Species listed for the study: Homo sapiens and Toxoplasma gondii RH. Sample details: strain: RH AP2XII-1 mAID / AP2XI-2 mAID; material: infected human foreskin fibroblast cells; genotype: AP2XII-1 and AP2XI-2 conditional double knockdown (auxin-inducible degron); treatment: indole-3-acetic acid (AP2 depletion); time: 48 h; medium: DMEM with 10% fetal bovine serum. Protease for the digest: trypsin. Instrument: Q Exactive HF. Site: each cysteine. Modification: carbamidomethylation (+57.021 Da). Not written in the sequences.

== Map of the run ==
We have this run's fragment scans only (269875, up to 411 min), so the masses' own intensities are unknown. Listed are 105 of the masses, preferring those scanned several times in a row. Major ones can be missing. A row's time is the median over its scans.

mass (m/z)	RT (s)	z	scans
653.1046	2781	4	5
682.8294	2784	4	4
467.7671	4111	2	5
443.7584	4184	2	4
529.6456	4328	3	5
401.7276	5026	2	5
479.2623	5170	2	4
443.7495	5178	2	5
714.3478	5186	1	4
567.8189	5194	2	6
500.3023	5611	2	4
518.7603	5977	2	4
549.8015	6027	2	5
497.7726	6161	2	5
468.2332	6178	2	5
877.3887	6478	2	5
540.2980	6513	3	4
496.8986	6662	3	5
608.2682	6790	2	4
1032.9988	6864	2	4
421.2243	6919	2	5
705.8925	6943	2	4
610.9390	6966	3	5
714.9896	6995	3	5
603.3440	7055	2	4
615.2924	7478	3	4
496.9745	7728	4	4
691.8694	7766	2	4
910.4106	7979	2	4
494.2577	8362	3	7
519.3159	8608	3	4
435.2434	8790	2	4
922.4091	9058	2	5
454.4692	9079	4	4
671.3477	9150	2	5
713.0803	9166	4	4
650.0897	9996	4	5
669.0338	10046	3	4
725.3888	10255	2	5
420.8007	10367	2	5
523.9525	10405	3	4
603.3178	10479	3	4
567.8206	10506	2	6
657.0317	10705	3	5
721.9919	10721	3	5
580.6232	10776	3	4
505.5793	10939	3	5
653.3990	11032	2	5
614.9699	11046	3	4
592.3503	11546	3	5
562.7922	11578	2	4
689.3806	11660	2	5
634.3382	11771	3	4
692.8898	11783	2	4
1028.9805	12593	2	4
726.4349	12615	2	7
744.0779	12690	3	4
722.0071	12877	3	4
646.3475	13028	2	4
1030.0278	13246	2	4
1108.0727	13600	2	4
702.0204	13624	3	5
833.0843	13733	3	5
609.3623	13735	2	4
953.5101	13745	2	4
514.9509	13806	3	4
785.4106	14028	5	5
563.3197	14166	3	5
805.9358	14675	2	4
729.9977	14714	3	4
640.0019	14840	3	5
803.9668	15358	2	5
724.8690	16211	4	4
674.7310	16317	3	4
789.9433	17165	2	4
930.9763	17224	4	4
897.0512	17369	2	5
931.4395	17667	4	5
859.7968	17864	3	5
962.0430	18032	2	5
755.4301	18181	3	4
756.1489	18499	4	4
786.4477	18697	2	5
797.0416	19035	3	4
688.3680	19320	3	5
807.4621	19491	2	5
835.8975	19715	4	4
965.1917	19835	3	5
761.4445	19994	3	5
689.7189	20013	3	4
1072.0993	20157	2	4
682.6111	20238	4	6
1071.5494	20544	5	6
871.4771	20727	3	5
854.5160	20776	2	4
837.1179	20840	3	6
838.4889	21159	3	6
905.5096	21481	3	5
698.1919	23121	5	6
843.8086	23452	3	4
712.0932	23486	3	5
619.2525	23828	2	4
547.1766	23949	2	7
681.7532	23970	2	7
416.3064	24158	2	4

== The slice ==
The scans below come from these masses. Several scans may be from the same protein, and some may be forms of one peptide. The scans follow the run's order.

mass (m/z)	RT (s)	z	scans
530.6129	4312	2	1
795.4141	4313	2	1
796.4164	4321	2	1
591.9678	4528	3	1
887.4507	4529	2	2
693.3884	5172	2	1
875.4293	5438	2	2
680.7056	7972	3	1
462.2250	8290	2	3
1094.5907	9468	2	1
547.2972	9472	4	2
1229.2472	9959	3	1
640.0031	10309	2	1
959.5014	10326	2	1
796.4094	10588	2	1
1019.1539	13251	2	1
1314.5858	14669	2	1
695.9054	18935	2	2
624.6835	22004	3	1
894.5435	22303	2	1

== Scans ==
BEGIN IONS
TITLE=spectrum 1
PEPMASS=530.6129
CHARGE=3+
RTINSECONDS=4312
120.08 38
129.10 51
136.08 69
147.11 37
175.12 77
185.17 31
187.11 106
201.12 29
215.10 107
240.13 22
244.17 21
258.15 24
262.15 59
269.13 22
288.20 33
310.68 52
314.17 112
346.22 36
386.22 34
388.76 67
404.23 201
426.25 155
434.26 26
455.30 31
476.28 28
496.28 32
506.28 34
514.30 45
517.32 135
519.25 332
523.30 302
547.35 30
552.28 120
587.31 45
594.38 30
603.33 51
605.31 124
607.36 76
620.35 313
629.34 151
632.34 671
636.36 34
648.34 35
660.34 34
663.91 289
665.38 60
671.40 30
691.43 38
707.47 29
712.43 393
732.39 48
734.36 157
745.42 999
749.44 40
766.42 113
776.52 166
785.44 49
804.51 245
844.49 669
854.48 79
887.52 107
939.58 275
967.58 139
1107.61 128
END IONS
Match: KFQLPGNAEEESIK (90%)
Protein: Heat shock protein HSP29 (BN1205_083360, B9PTP1, Toxoplasma gondii)
Assigned peaks: 120.08 is immonium F; 129.10 is y1-18; 147.11 is y1; 386.22 is b3-18; 404.23 is b3; 476.28 is y4; 517.32 is b4; 587.31 is y5-18; 605.31 is y5; 671.40 is b6; 734.36 is y6; 785.44 is b7
Probably mixed in: DVVLIDTAGR/2 at m/z 529.80, with 175.12 is y1; 215.10 is b2; 314.17 is b3; 632.34 is y6; 745.42 is y7; 844.49 is y8

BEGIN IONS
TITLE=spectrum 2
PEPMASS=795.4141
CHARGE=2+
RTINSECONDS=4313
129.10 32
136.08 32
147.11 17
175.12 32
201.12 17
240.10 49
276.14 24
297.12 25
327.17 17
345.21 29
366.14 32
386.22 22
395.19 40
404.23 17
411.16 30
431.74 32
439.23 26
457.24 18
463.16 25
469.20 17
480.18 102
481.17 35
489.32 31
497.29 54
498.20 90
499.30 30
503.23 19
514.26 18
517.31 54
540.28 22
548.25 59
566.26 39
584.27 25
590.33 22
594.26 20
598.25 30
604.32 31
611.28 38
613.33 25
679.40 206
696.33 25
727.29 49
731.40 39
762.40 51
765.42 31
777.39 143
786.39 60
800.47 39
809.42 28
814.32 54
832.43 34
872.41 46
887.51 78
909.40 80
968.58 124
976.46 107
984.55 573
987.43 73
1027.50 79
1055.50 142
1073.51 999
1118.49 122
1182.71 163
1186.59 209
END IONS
Same neutral mass as scan 1, in a different charge state and at about the same time. The peaks in common include that scan's b3, b4 and y1.
Match: KFQLPGNAEEESIK (90%)
Protein: Heat shock protein HSP29 (BN1205_083360, B9PTP1, Toxoplasma gondii)
Assigned peaks: 129.10 is y1-18; 147.11 is y1; 386.22 is b3-18; 404.23 is b3; 469.20 is internal PGNAE; 489.32 is a4; 499.30 is b4-18; 517.31 is b4; 598.25 is internal PGNAEE; 976.46 is y9; 1055.50 is y10-18; 1073.51 is y10; 1186.59 is y11

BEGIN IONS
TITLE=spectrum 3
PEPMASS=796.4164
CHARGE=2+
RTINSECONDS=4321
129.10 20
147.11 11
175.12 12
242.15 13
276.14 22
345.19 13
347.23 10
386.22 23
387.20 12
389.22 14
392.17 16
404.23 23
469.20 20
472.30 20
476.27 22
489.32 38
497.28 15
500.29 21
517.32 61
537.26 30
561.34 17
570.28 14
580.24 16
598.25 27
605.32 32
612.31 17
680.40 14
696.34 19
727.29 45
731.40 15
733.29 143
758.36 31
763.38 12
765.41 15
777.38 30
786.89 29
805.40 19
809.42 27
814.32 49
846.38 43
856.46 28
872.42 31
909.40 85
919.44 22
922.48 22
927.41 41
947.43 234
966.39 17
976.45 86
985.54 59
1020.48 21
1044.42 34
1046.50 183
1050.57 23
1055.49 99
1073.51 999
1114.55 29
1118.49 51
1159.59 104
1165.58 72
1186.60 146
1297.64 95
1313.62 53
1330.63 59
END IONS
Match: KFQLPGNAEEESIK selected as M+2 (99%)
Protein: Heat shock protein HSP29 (BN1205_083360, B9PTP1, Toxoplasma gondii)
Assigned peaks: 129.10 is y1-18; 147.11 is y1; 242.15 is internal QL; 276.14 is internal FQ; 347.23 is y3; 386.22 is b3-18; 389.22 is internal FQL; 404.23 is b3; 476.27 is y4; 489.32 is a4; 500.29 is b4-17; 517.32 is b4; 537.26 is y10^2; 598.25 is internal PGNAEE; 605.32 is y5; 805.40 is y7; 856.46 is b8; 919.44 is y8; 976.45 is y9; 1055.49 is y10-18; 1073.51 is y10; 1114.55 is b10; 1186.60 is y11; 1297.64 is y12-17; 1313.62 is b12-17; 1330.63 is b12

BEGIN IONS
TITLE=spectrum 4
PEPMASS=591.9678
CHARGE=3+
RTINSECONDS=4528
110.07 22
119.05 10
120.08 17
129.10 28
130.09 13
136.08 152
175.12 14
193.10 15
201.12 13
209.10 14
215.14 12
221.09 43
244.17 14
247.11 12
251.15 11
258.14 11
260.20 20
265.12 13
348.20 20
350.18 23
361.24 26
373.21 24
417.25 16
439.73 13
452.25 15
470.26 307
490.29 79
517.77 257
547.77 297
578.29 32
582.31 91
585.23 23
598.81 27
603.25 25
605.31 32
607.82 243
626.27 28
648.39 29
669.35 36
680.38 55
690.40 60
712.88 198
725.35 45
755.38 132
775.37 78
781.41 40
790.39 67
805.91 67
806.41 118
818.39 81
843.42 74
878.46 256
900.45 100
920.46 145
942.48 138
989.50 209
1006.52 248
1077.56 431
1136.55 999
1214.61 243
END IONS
Match: YGEPIHAQGMTVETLK (99%)
Protein: 1-acyl-sn-glycerol-3-phosphate acyltransferase,putative (BN1205_090430, B9PPK8, Toxoplasma gondii)
Assigned peaks: 110.07 is immonium H; 129.10 is y1-18; 130.09 is y1-17; 136.08 is immonium Y; 193.10 is a2; 201.12 is internal TV; 209.10 is internal HA; 215.14 is internal TL; 221.09 is b2; 251.15 is internal IH; 260.20 is y2; 348.20 is internal PIH; 361.24 is y3; 439.73 is y8^2; 490.29 is y4; 598.81 is y11-18^2; 607.82 is y11^2; 690.40 is y6; 712.88 is y13^2; 805.91 is y15^2; 806.41 is y15^2 13C; 878.46 is y8; 989.50 is y9-17; 1006.52 is y9; 1077.56 is y10; 1214.61 is y11

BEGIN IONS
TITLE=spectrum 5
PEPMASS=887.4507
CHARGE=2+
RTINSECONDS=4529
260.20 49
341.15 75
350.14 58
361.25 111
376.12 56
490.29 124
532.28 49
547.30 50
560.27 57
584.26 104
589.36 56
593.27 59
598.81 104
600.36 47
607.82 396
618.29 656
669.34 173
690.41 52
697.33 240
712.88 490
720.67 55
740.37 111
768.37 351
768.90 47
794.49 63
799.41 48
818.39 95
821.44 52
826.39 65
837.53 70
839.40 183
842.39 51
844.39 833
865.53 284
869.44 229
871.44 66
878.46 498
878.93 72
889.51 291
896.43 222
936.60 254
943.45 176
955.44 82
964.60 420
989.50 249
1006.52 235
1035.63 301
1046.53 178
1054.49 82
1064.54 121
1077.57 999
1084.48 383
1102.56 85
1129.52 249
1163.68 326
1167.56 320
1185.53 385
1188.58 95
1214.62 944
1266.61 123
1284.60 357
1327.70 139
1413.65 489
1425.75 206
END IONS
The same neutral mass as scan 4, at another charge and at about the same time. Shared peaks include scan 4's y4, y6, y8, y9, y10, y11, y11^2 and y13^2.
Match: YGEPIHAQGMTVETLK (99%)
Protein: 1-acyl-sn-glycerol-3-phosphate acyltransferase,putative (BN1205_090430, B9PPK8, Toxoplasma gondii)
Assigned peaks: 260.20 is y2; 350.14 is b3; 361.25 is y3; 490.29 is y4; 532.28 is a5; 547.30 is internal PIHAQ; 560.27 is b5; 584.26 is b11-18^2; 589.36 is y5; 593.27 is b11^2; 598.81 is y11-18^2; 607.82 is y11^2; 669.34 is a6; 690.41 is y6; 697.33 is b6; 712.88 is y13^2; 768.37 is b7; 768.90 is y14-17^2; 821.44 is y7; 878.46 is y8; 878.93 is precursor-17^2; 896.43 is b8; 989.50 is y9-17; 1006.52 is y9; 1077.57 is y10; 1084.48 is b10; 1185.53 is b11; 1214.62 is y11; 1266.61 is b12-18; 1284.60 is b12; 1327.70 is y12; 1413.65 is b13
Probably mixed in: VLRPQVTAVAQQNQGEVPEPQDMK/3 at m/z 888.13, with 618.29 is y5; 794.49 is b7; 844.39 is y7; 865.53 is b8; 964.60 is b9; 1035.63 is b10; 1129.52 is y10; 1163.68 is b11

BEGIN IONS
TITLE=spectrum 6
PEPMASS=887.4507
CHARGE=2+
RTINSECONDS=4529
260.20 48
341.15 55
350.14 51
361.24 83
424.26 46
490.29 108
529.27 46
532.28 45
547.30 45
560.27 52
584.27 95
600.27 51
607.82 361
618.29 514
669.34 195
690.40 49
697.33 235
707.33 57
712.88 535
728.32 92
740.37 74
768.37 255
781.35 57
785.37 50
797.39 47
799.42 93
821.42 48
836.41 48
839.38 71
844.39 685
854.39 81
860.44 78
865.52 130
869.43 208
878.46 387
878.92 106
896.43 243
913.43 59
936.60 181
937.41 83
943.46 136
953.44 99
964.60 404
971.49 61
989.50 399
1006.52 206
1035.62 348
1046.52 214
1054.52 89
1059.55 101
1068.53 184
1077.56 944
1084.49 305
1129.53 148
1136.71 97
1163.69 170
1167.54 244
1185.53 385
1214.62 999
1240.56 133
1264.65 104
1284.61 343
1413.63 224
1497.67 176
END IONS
The same precursor as scan 5 and at about the same time. Shared peaks include scan 5's y4, y6, y8, y9, y10, y11, y11^2 and y13^2.
Match: YGEPIHAQGMTVETLK (99%)
Protein: 1-acyl-sn-glycerol-3-phosphate acyltransferase,putative (BN1205_090430, B9PPK8, Toxoplasma gondii)
Assigned peaks: 260.20 is y2; 350.14 is b3; 361.24 is y3; 490.29 is y4; 532.28 is a5; 547.30 is internal PIHAQ; 560.27 is b5; 584.27 is b11-18^2; 607.82 is y11^2; 669.34 is a6; 690.40 is y6; 697.33 is b6; 707.33 is b13^2; 712.88 is y13^2; 740.37 is a7; 768.37 is b7; 878.46 is y8; 896.43 is b8; 953.44 is b9; 989.50 is y9-17; 1006.52 is y9; 1059.55 is y10-18; 1077.56 is y10; 1084.49 is b10; 1167.54 is b11-18; 1185.53 is b11; 1214.62 is y11; 1284.61 is b12; 1413.63 is b13; 1497.67 is b14-17
Probably mixed in: VLRPQVTAVAQQNQGEVPEPQDMK/3 at m/z 888.13, with 618.29 is y5; 844.39 is y7; 865.52 is b8; 943.46 is y8; 1163.69 is b11

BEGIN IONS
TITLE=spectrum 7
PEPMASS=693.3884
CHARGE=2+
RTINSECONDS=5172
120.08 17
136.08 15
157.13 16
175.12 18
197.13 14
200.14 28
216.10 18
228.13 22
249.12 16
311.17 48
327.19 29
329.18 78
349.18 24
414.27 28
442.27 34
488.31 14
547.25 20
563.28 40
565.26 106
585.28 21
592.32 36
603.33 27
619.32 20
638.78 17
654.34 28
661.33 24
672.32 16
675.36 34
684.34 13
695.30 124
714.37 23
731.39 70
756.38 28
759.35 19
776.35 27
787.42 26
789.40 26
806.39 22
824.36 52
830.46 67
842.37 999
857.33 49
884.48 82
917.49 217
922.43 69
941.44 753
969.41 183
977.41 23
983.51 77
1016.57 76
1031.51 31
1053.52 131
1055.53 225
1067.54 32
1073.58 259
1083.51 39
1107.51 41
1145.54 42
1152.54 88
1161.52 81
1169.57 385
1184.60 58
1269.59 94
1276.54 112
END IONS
Match: ALQGVSVQDELVK (99%)
Protein: KH domain protein (TGVEG_241170, A0A125YU86, Toxoplasma gondii)
Assigned peaks: 157.13 is a2; 488.31 is y4; 592.32 is y11-18^2; 603.33 is y5; 714.37 is y6-17; 731.39 is y6; 830.46 is y7; 917.49 is y8; 1016.57 is y9; 1073.58 is y10; 1184.60 is y11-17

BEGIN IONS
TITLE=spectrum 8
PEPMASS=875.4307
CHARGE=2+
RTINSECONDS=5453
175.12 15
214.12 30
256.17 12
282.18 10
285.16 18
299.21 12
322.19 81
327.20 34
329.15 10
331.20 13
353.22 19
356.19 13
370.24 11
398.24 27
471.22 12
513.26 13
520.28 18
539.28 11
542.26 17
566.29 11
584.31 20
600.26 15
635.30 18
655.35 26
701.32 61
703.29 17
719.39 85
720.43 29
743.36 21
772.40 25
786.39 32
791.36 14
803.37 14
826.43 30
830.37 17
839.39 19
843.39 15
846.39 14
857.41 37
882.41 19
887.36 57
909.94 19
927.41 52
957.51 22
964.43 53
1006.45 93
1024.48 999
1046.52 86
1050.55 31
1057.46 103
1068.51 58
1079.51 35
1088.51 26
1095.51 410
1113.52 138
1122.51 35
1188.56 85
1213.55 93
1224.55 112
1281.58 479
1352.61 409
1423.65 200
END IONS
Match: AAALAAGEAPPETYDFR (99%)
Protein: KH domain protein (TGVEG_241170, A0A125YU86, Toxoplasma gondii)
Assigned peaks: 175.12 is y1; 214.12 is b3; 256.17 is internal AAL; 299.21 is a4; 322.19 is y2; 327.20 is b4; 329.15 is internal AAGE; 370.24 is a5; 398.24 is b5; 655.35 is b8; 701.32 is y5; 830.37 is y6; 927.41 is y7; 1006.45 is y8-18; 1024.48 is y8; 1095.51 is y9; 1224.55 is y10; 1281.58 is y11; 1352.61 is y12; 1423.65 is y13

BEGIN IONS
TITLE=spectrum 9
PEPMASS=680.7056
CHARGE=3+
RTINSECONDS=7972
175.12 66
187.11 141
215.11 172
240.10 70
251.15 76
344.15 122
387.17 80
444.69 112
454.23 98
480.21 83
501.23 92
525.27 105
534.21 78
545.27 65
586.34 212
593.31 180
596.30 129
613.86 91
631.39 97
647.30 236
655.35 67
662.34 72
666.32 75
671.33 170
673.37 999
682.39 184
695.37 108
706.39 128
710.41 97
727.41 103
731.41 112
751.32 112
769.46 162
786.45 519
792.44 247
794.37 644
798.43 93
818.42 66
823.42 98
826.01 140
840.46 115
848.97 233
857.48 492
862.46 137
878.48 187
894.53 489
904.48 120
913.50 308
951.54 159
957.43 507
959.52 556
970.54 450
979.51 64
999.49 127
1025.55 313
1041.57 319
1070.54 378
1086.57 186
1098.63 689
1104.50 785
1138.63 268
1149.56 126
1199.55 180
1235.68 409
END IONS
Match: DVEIELDKGALAISGERPK (99%)
Protein: Heat shock protein HSP29 (BN1205_083360, B9PTP1, Toxoplasma gondii)
Assigned peaks: 187.11 is a2; 344.15 is b3; 586.34 is y5; 613.86 is y12^2; 655.35 is y6-18; 673.37 is y6; 786.45 is y7; 792.44 is y15^2; 840.46 is y8-17; 848.97 is y16^2; 857.48 is y8; 913.50 is y17^2; 999.49 is b9; 1070.54 is b10; 1098.63 is y11
Probably mixed in: EQFYFLDEDR/2 at m/z 681.31, with 175.12 is y1; 534.21 is y4; 647.30 is y5; 794.37 is y6; 957.43 is y7; 1104.50 is y8

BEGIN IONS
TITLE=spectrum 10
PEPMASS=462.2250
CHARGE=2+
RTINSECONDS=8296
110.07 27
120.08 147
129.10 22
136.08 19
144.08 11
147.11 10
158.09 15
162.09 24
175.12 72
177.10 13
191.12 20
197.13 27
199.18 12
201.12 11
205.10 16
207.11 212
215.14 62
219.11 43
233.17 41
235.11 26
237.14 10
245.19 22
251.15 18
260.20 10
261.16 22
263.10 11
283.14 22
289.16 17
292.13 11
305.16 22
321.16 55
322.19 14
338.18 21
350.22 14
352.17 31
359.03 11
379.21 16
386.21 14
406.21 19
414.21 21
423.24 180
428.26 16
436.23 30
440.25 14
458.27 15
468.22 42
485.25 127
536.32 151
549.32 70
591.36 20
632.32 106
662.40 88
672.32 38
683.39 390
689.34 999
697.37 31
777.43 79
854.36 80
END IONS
Match: SFGFFYR (99%)
Protein: Heat shock protein HSP29 (BN1205_083360, B9PTP1, Toxoplasma gondii)
Assigned peaks: 120.08 is immonium F; 136.08 is immonium Y; 158.09 is y1-17; 175.12 is y1; 177.10 is internal FG-28; 205.10 is internal FG; 207.11 is a2; 235.11 is b2; 321.16 is y2-17; 338.18 is y2; 352.17 is internal FGF; 468.22 is y3-17; 485.25 is y3; 632.32 is y4; 672.32 is y5-17; 689.34 is y5

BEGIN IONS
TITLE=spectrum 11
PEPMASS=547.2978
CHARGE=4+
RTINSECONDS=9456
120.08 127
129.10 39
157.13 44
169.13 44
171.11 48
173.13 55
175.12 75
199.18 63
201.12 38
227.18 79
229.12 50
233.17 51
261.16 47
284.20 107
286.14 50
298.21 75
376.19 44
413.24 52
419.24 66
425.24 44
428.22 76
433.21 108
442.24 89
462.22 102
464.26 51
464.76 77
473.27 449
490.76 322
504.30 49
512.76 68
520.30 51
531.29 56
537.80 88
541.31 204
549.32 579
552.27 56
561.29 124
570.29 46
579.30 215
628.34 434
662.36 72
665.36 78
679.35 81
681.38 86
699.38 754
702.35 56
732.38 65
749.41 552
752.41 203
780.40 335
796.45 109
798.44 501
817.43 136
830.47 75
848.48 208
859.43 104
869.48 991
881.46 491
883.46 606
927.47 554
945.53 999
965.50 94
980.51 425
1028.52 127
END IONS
Match: LAVEQPDVEIFPVGIHGTHK (90%)
Protein: 1-acyl-sn-glycerol-3-phosphate acyltransferase,putative (BN1205_090430, B9PPK8, Toxoplasma gondii)
Assigned peaks: 120.08 is immonium F; 129.10 is y1-18; 157.13 is a2; 284.20 is b3; 413.24 is b4; 442.24 is y4; 464.26 is y9-18^2; 473.27 is y9^2; 504.30 is internal PVGIH; 537.80 is y10-18^2; 561.29 is y5-18; 579.30 is y5; 732.38 is y7-17; 749.41 is y7; 830.47 is y8-18; 848.48 is y8; 945.53 is y9; 1028.52 is y19-17^2

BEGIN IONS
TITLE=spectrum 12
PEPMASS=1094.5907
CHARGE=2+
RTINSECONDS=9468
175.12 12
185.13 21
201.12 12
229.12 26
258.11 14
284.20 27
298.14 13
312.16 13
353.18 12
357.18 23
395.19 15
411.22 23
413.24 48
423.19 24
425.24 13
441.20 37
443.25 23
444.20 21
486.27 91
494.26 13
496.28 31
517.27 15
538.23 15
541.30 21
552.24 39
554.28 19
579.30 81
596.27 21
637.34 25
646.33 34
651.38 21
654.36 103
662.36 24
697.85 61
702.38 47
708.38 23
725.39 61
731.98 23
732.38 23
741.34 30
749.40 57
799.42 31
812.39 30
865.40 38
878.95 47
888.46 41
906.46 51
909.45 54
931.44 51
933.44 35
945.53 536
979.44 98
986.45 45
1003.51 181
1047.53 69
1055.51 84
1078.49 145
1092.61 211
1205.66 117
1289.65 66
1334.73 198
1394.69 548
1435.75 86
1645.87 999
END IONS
Match: LAVEQPDVEIFPVGIHGTHK selected as M+2 (99%)
Protein: 1-acyl-sn-glycerol-3-phosphate acyltransferase,putative (BN1205_090430, B9PPK8, Toxoplasma gondii)
Assigned peaks: 185.13 is b2; 201.12 is internal VE-28; 229.12 is internal VE; 258.11 is internal EQ; 284.20 is b3; 312.16 is internal PDV; 357.18 is internal VEQ; 413.24 is b4; 441.20 is internal PDVE; 541.30 is b5; 554.28 is internal PDVEI; 579.30 is y5; 732.38 is y7-17; 749.40 is y7; 878.95 is y16-17^2; 945.53 is y9; 1334.73 is y12; 1645.87 is y15

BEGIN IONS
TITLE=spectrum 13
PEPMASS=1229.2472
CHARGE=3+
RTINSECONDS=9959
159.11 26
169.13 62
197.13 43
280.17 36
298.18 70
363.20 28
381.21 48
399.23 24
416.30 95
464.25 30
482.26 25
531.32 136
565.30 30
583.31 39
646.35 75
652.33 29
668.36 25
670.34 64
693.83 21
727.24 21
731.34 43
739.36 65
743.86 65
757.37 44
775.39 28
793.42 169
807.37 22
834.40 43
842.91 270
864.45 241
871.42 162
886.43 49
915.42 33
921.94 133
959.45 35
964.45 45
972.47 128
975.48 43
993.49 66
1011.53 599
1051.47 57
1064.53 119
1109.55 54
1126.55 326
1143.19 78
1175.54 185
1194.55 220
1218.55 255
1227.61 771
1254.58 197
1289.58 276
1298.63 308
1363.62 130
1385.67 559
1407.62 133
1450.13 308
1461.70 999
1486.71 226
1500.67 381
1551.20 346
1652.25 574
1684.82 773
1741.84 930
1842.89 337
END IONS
Match: SVPVTTTTSSFAASSCGTTTGPTTSATDFAFDDLKR (99%)
Protein: Heat shock protein HSP29 (BN1205_083360, B9PTP1, Toxoplasma gondii)
Assigned peaks: 159.11 is a2; 169.13 is internal VP-28; 197.13 is internal VP; 280.17 is internal PVT-18; 298.18 is internal PVT; 399.23 is internal PVTT; 416.30 is y3; 531.32 is y4; 646.35 is y5; 668.36 is b7-18; 743.86 is y13^2; 793.42 is y6; 834.40 is y15-17^2; 842.91 is y15^2; 864.45 is y7; 871.42 is y16^2; 921.94 is y17^2; 972.47 is y18^2; 1011.53 is y8; 1126.55 is y9; 1218.55 is y23^2; 1227.61 is y10; 1289.58 is y25^2; 1298.63 is y11; 1385.67 is y12; 1486.71 is y13; 1500.67 is y29^2; 1551.20 is y30^2; 1652.25 is y32^2; 1684.82 is y15; 1741.84 is y16; 1842.89 is y17

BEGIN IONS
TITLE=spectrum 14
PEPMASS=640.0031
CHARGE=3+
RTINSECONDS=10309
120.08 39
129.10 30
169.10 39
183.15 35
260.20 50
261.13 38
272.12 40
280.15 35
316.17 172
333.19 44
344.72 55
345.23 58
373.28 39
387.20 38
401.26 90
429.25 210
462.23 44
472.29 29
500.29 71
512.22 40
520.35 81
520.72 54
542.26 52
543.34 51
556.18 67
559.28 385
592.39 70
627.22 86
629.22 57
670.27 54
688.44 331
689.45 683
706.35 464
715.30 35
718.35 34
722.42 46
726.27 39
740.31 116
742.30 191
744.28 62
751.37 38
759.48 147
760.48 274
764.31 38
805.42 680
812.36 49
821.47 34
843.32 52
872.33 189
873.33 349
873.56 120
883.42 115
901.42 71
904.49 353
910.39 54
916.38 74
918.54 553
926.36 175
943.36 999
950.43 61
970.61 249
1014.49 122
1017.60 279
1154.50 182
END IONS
Match: AAEVLDSGSALVVFPEGTR (90%)
Protein: 1-acyl-sn-glycerol-3-phosphate acyltransferase,putative (BN1205_090430, B9PPK8, Toxoplasma gondii)
Assigned peaks: 120.08 is immonium F; 272.12 is b3; 280.15 is y5^2; 316.17 is y3-17; 333.19 is y3; 462.23 is y4; 500.29 is y9-18^2; 542.26 is y5-17; 559.28 is y5; 706.35 is y6; 805.42 is y7; 883.42 is b10-18; 901.42 is b10; 904.49 is y8

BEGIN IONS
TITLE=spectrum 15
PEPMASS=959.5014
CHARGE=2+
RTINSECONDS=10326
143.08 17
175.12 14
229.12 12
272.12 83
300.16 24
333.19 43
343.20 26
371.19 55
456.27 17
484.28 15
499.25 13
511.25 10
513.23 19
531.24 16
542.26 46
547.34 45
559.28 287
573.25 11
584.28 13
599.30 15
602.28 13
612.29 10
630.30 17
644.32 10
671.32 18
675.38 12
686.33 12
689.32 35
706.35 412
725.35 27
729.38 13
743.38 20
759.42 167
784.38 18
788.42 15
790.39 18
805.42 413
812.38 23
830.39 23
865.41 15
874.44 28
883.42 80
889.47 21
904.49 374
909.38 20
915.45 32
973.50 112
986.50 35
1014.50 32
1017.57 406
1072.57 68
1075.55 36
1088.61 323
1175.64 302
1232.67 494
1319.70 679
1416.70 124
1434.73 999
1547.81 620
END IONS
Same neutral mass as scan 14, in a different charge state and at about the same time. Recurring here: scan 14's b3, y3, y5, y6, y7 and y8.
Match: AAEVLDSGSALVVFPEGTR (99%)
Protein: 1-acyl-sn-glycerol-3-phosphate acyltransferase,putative (BN1205_090430, B9PPK8, Toxoplasma gondii)
Assigned peaks: 143.08 is b2; 175.12 is y1; 229.12 is internal EV; 272.12 is b3; 300.16 is internal AEV; 333.19 is y3; 343.20 is a4; 371.19 is b4; 484.28 is b5; 542.26 is y5-17; 559.28 is y5; 599.30 is b6; 686.33 is b7; 689.32 is y6-17; 706.35 is y6; 725.35 is b8-18; 805.42 is y7; 812.38 is b9-18; 830.39 is b9; 883.42 is b10-18; 904.49 is y8; 1014.50 is b11; 1017.57 is y9; 1088.61 is y10; 1175.64 is y11; 1232.67 is y12; 1319.70 is y13; 1416.70 is y14-18; 1434.73 is y14; 1547.81 is y15

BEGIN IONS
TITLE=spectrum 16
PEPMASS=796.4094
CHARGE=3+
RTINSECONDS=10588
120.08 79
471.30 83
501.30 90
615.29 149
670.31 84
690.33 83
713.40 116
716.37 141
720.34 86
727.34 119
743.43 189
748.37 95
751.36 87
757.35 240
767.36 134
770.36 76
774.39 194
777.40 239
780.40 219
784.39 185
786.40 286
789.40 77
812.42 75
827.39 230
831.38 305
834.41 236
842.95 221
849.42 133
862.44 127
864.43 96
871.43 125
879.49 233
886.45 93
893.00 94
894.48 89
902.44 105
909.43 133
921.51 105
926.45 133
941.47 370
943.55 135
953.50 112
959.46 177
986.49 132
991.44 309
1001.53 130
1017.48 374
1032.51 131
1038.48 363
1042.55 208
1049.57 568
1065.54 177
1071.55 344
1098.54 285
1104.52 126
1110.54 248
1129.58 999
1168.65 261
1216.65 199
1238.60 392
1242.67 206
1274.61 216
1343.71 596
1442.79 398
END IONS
Match: ASMEQGVLEVTIGLKDENQPTK (90%)
Protein: Heat shock protein HSP29 (BN1205_083360, B9PTP1, Toxoplasma gondii)
Assigned peaks: 713.40 is y13-17^2; 716.37 is y6; 777.40 is y14-18^2; 786.40 is y14^2; 831.38 is y7; 842.95 is y15^2; 941.47 is y8-18; 959.46 is y8; 1049.57 is y19^2; 1129.58 is y10; 1242.67 is y11; 1343.71 is y12; 1442.79 is y13

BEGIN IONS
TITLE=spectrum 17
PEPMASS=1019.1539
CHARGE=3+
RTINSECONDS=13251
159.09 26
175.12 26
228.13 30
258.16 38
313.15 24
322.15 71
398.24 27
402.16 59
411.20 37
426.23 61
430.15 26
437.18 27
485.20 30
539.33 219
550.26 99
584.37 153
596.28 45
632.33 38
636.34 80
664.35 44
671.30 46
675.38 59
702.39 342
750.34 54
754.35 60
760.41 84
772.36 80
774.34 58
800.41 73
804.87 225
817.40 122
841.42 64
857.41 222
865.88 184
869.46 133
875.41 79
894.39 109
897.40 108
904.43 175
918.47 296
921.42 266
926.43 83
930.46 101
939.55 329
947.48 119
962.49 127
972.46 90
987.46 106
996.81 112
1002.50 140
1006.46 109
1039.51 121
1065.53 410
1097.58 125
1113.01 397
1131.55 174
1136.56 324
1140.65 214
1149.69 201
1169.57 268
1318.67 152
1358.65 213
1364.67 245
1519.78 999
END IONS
Match: no reliable match

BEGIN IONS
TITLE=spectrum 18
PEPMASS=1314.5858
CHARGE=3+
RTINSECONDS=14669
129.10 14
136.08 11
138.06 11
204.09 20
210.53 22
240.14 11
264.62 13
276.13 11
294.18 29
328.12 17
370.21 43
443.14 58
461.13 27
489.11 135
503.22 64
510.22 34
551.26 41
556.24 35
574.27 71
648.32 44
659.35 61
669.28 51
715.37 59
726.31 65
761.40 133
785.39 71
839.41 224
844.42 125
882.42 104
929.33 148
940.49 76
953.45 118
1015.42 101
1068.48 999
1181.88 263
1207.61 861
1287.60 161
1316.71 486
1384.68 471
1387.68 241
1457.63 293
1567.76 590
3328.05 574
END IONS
Match: VATAAEAMHAN(+0.98)PGYANAYPDDDLEEDPSLAGLMDEKF selected as M+2 (35%) or VATAAEAMHANPGYAN(+0.98)AYPDDDLEEDPSLAGLMDEKF selected as M+2 (15%) or VATAAEAMHANPGYANAYPDDDLEEDPSLAGLMDEKF selected as M+3 (5%)
Either deamidation, or the instrument picked a heavier isotope.
Protein: KH domain protein (TGVEG_241170, A0A125YU86, Toxoplasma gondii), if the peptide is right
Assigned peaks (best match): 136.08 is immonium Y; 294.18 is y2; 328.12 is internal PDD; 443.14 is internal PDDD; 574.27 is b12-18^2; 669.28 is y5; 839.41 is y7; 882.42 is b9; 953.45 is b10; 1068.48 is b11; 1207.61 is y11

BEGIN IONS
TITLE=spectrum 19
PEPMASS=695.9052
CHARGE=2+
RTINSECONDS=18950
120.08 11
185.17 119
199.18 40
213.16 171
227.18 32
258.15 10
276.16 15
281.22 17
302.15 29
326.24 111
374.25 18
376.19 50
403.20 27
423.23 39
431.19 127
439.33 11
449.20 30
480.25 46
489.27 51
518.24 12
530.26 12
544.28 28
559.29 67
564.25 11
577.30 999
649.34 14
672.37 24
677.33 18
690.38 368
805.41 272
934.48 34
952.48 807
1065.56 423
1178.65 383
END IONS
Match: LVLLFDLPGFEK (99%)
Protein: Heat shock protein HSP29 (BN1205_083360, B9PTP1, Toxoplasma gondii)
Assigned peaks: 120.08 is immonium F; 185.17 is a2; 199.18 is internal LL-28; 213.16 is b2; 227.18 is internal LL; 258.15 is y2-18; 276.16 is y2; 302.15 is internal PGF; 326.24 is b3; 374.25 is internal LLF; 376.19 is internal LFD; 423.23 is y3; 431.19 is internal PGFE; 439.33 is b4; 480.25 is y4; 489.27 is internal LLFD; 559.29 is y5-18; 577.30 is y5; 672.37 is y6-18; 690.38 is y6; 805.41 is y7; 934.48 is y8-18; 952.48 is y8; 1065.56 is y9; 1178.65 is y10

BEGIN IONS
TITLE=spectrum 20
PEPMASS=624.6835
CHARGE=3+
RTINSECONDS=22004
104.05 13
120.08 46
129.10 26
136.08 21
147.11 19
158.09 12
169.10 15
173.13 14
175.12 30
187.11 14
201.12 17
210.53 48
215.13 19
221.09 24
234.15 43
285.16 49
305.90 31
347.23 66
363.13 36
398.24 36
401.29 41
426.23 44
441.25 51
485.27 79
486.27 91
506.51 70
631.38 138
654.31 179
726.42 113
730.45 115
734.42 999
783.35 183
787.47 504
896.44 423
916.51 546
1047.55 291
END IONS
Match: LSANVIGAVMEGVNAVISK (99%)
Protein: KH domain protein (TGVEG_241170, A0A125YU86, Toxoplasma gondii)
Assigned peaks: 104.05 is immonium M; 129.10 is y1-18; 147.11 is y1; 173.13 is a2; 201.12 is b2; 234.15 is y2; 285.16 is internal ANV; 347.23 is y3; 398.24 is internal ANVI; 631.38 is y6; 726.42 is b8; 730.45 is y7; 787.47 is y8; 916.51 is y9; 1047.55 is y10

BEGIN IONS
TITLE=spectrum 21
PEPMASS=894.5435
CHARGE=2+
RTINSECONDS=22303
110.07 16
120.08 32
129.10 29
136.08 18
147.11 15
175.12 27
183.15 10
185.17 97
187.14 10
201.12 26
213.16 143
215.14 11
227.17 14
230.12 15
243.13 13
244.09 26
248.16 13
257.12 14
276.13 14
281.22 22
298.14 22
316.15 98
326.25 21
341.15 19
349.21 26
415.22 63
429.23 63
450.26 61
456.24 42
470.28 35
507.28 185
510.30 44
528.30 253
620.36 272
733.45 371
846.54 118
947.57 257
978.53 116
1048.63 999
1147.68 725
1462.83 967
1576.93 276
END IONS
Match: IVISDLVTTLLLGTTTK (99%)
Protein: KH domain protein (TGVEG_241170, A0A125YU86, Toxoplasma gondii)
Assigned peaks: 129.10 is y1-18; 147.11 is y1; 185.17 is a2; 187.14 is internal TL-28; 201.12 is internal IS; 213.16 is b2; 215.14 is internal TL; 227.17 is internal LL; 248.16 is y2; 298.14 is internal ISD-18; 316.15 is internal ISD; 326.25 is b3; 349.21 is y3; 415.22 is internal VISD; 429.23 is internal ISDL; 450.26 is y4; 507.28 is y5; 510.30 is b5-18; 528.30 is b5; 620.36 is y6; 733.45 is y7; 846.54 is y8; 947.57 is y9; 1048.63 is y10; 1147.68 is y11; 1462.83 is y14

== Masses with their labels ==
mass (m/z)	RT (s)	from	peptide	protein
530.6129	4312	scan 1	KFQLPGNAEEESIK	Heat shock protein HSP29 (B9PTP1)
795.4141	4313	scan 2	KFQLPGNAEEESIK	Heat shock protein HSP29 (B9PTP1)
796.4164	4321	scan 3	KFQLPGNAEEESIK selected as M+2	Heat shock protein HSP29 (B9PTP1)
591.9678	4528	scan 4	YGEPIHAQGMTVETLK	1-acyl-sn-glycerol-3-phosphate acyltransferase,putative (B9PPK8)
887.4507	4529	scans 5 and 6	YGEPIHAQGMTVETLK	1-acyl-sn-glycerol-3-phosphate acyltransferase,putative (B9PPK8)
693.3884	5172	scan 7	ALQGVSVQDELVK	KH domain protein (A0A125YU86)
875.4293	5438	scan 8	AAALAAGEAPPETYDFR	KH domain protein (A0A125YU86)
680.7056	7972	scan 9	DVEIELDKGALAISGERPK	Heat shock protein HSP29 (B9PTP1)
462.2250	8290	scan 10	SFGFFYR	Heat shock protein HSP29 (B9PTP1)
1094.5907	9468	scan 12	LAVEQPDVEIFPVGIHGTHK selected as M+2	1-acyl-sn-glycerol-3-phosphate acyltransferase,putative (B9PPK8)
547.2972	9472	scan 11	LAVEQPDVEIFPVGIHGTHK	1-acyl-sn-glycerol-3-phosphate acyltransferase,putative (B9PPK8)
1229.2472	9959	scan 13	SVPVTTTTSSFAASSCGTTTGPTTSATDFAFDDLKR	Heat shock protein HSP29 (B9PTP1)
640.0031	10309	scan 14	AAEVLDSGSALVVFPEGTR	1-acyl-sn-glycerol-3-phosphate acyltransferase,putative (B9PPK8)
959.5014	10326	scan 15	AAEVLDSGSALVVFPEGTR	1-acyl-sn-glycerol-3-phosphate acyltransferase,putative (B9PPK8)
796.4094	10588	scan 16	ASMEQGVLEVTIGLKDENQPTK	Heat shock protein HSP29 (B9PTP1)
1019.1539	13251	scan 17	unlabelled	-
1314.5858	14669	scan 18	VATAAEAMHAN(+0.98)PGYANAYPDDDLEEDPSLAGLMDEKF selected as M+2 (only a guess)	KH domain protein (A0A125YU86), if the peptide is right
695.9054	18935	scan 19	LVLLFDLPGFEK	Heat shock protein HSP29 (B9PTP1)
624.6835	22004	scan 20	LSANVIGAVMEGVNAVISK	KH domain protein (A0A125YU86)
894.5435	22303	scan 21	IVISDLVTTLLLGTTTK	KH domain protein (A0A125YU86)

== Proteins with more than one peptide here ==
- Scans 1, 2, 3, 9, 10, 13, 16 and 19: 6 peptides of Heat shock protein HSP29 (BN1205_083360, B9PTP1, Toxoplasma gondii). These scans cover residues 36-71, 175-186, 188-206 and 224-266 of its 272 residues.
- Scans 4, 5, 6, 11, 12, 14 and 15: 3 peptides of 1-acyl-sn-glycerol-3-phosphate acyltransferase,putative (BN1205_090430, B9PPK8, Toxoplasma gondii). These scans cover residues 159-177, 193-212 and 230-245 of its 281 residues.
- Scans 7, 8, 20 and 21: 4 peptides of KH domain protein (TGVEG_241170, A0A125YU86, Toxoplasma gondii). These scans cover residues 668-680, 703-719, 1094-1112 and 1132-1148 of its 1275 residues. Scan 18 may belong here too.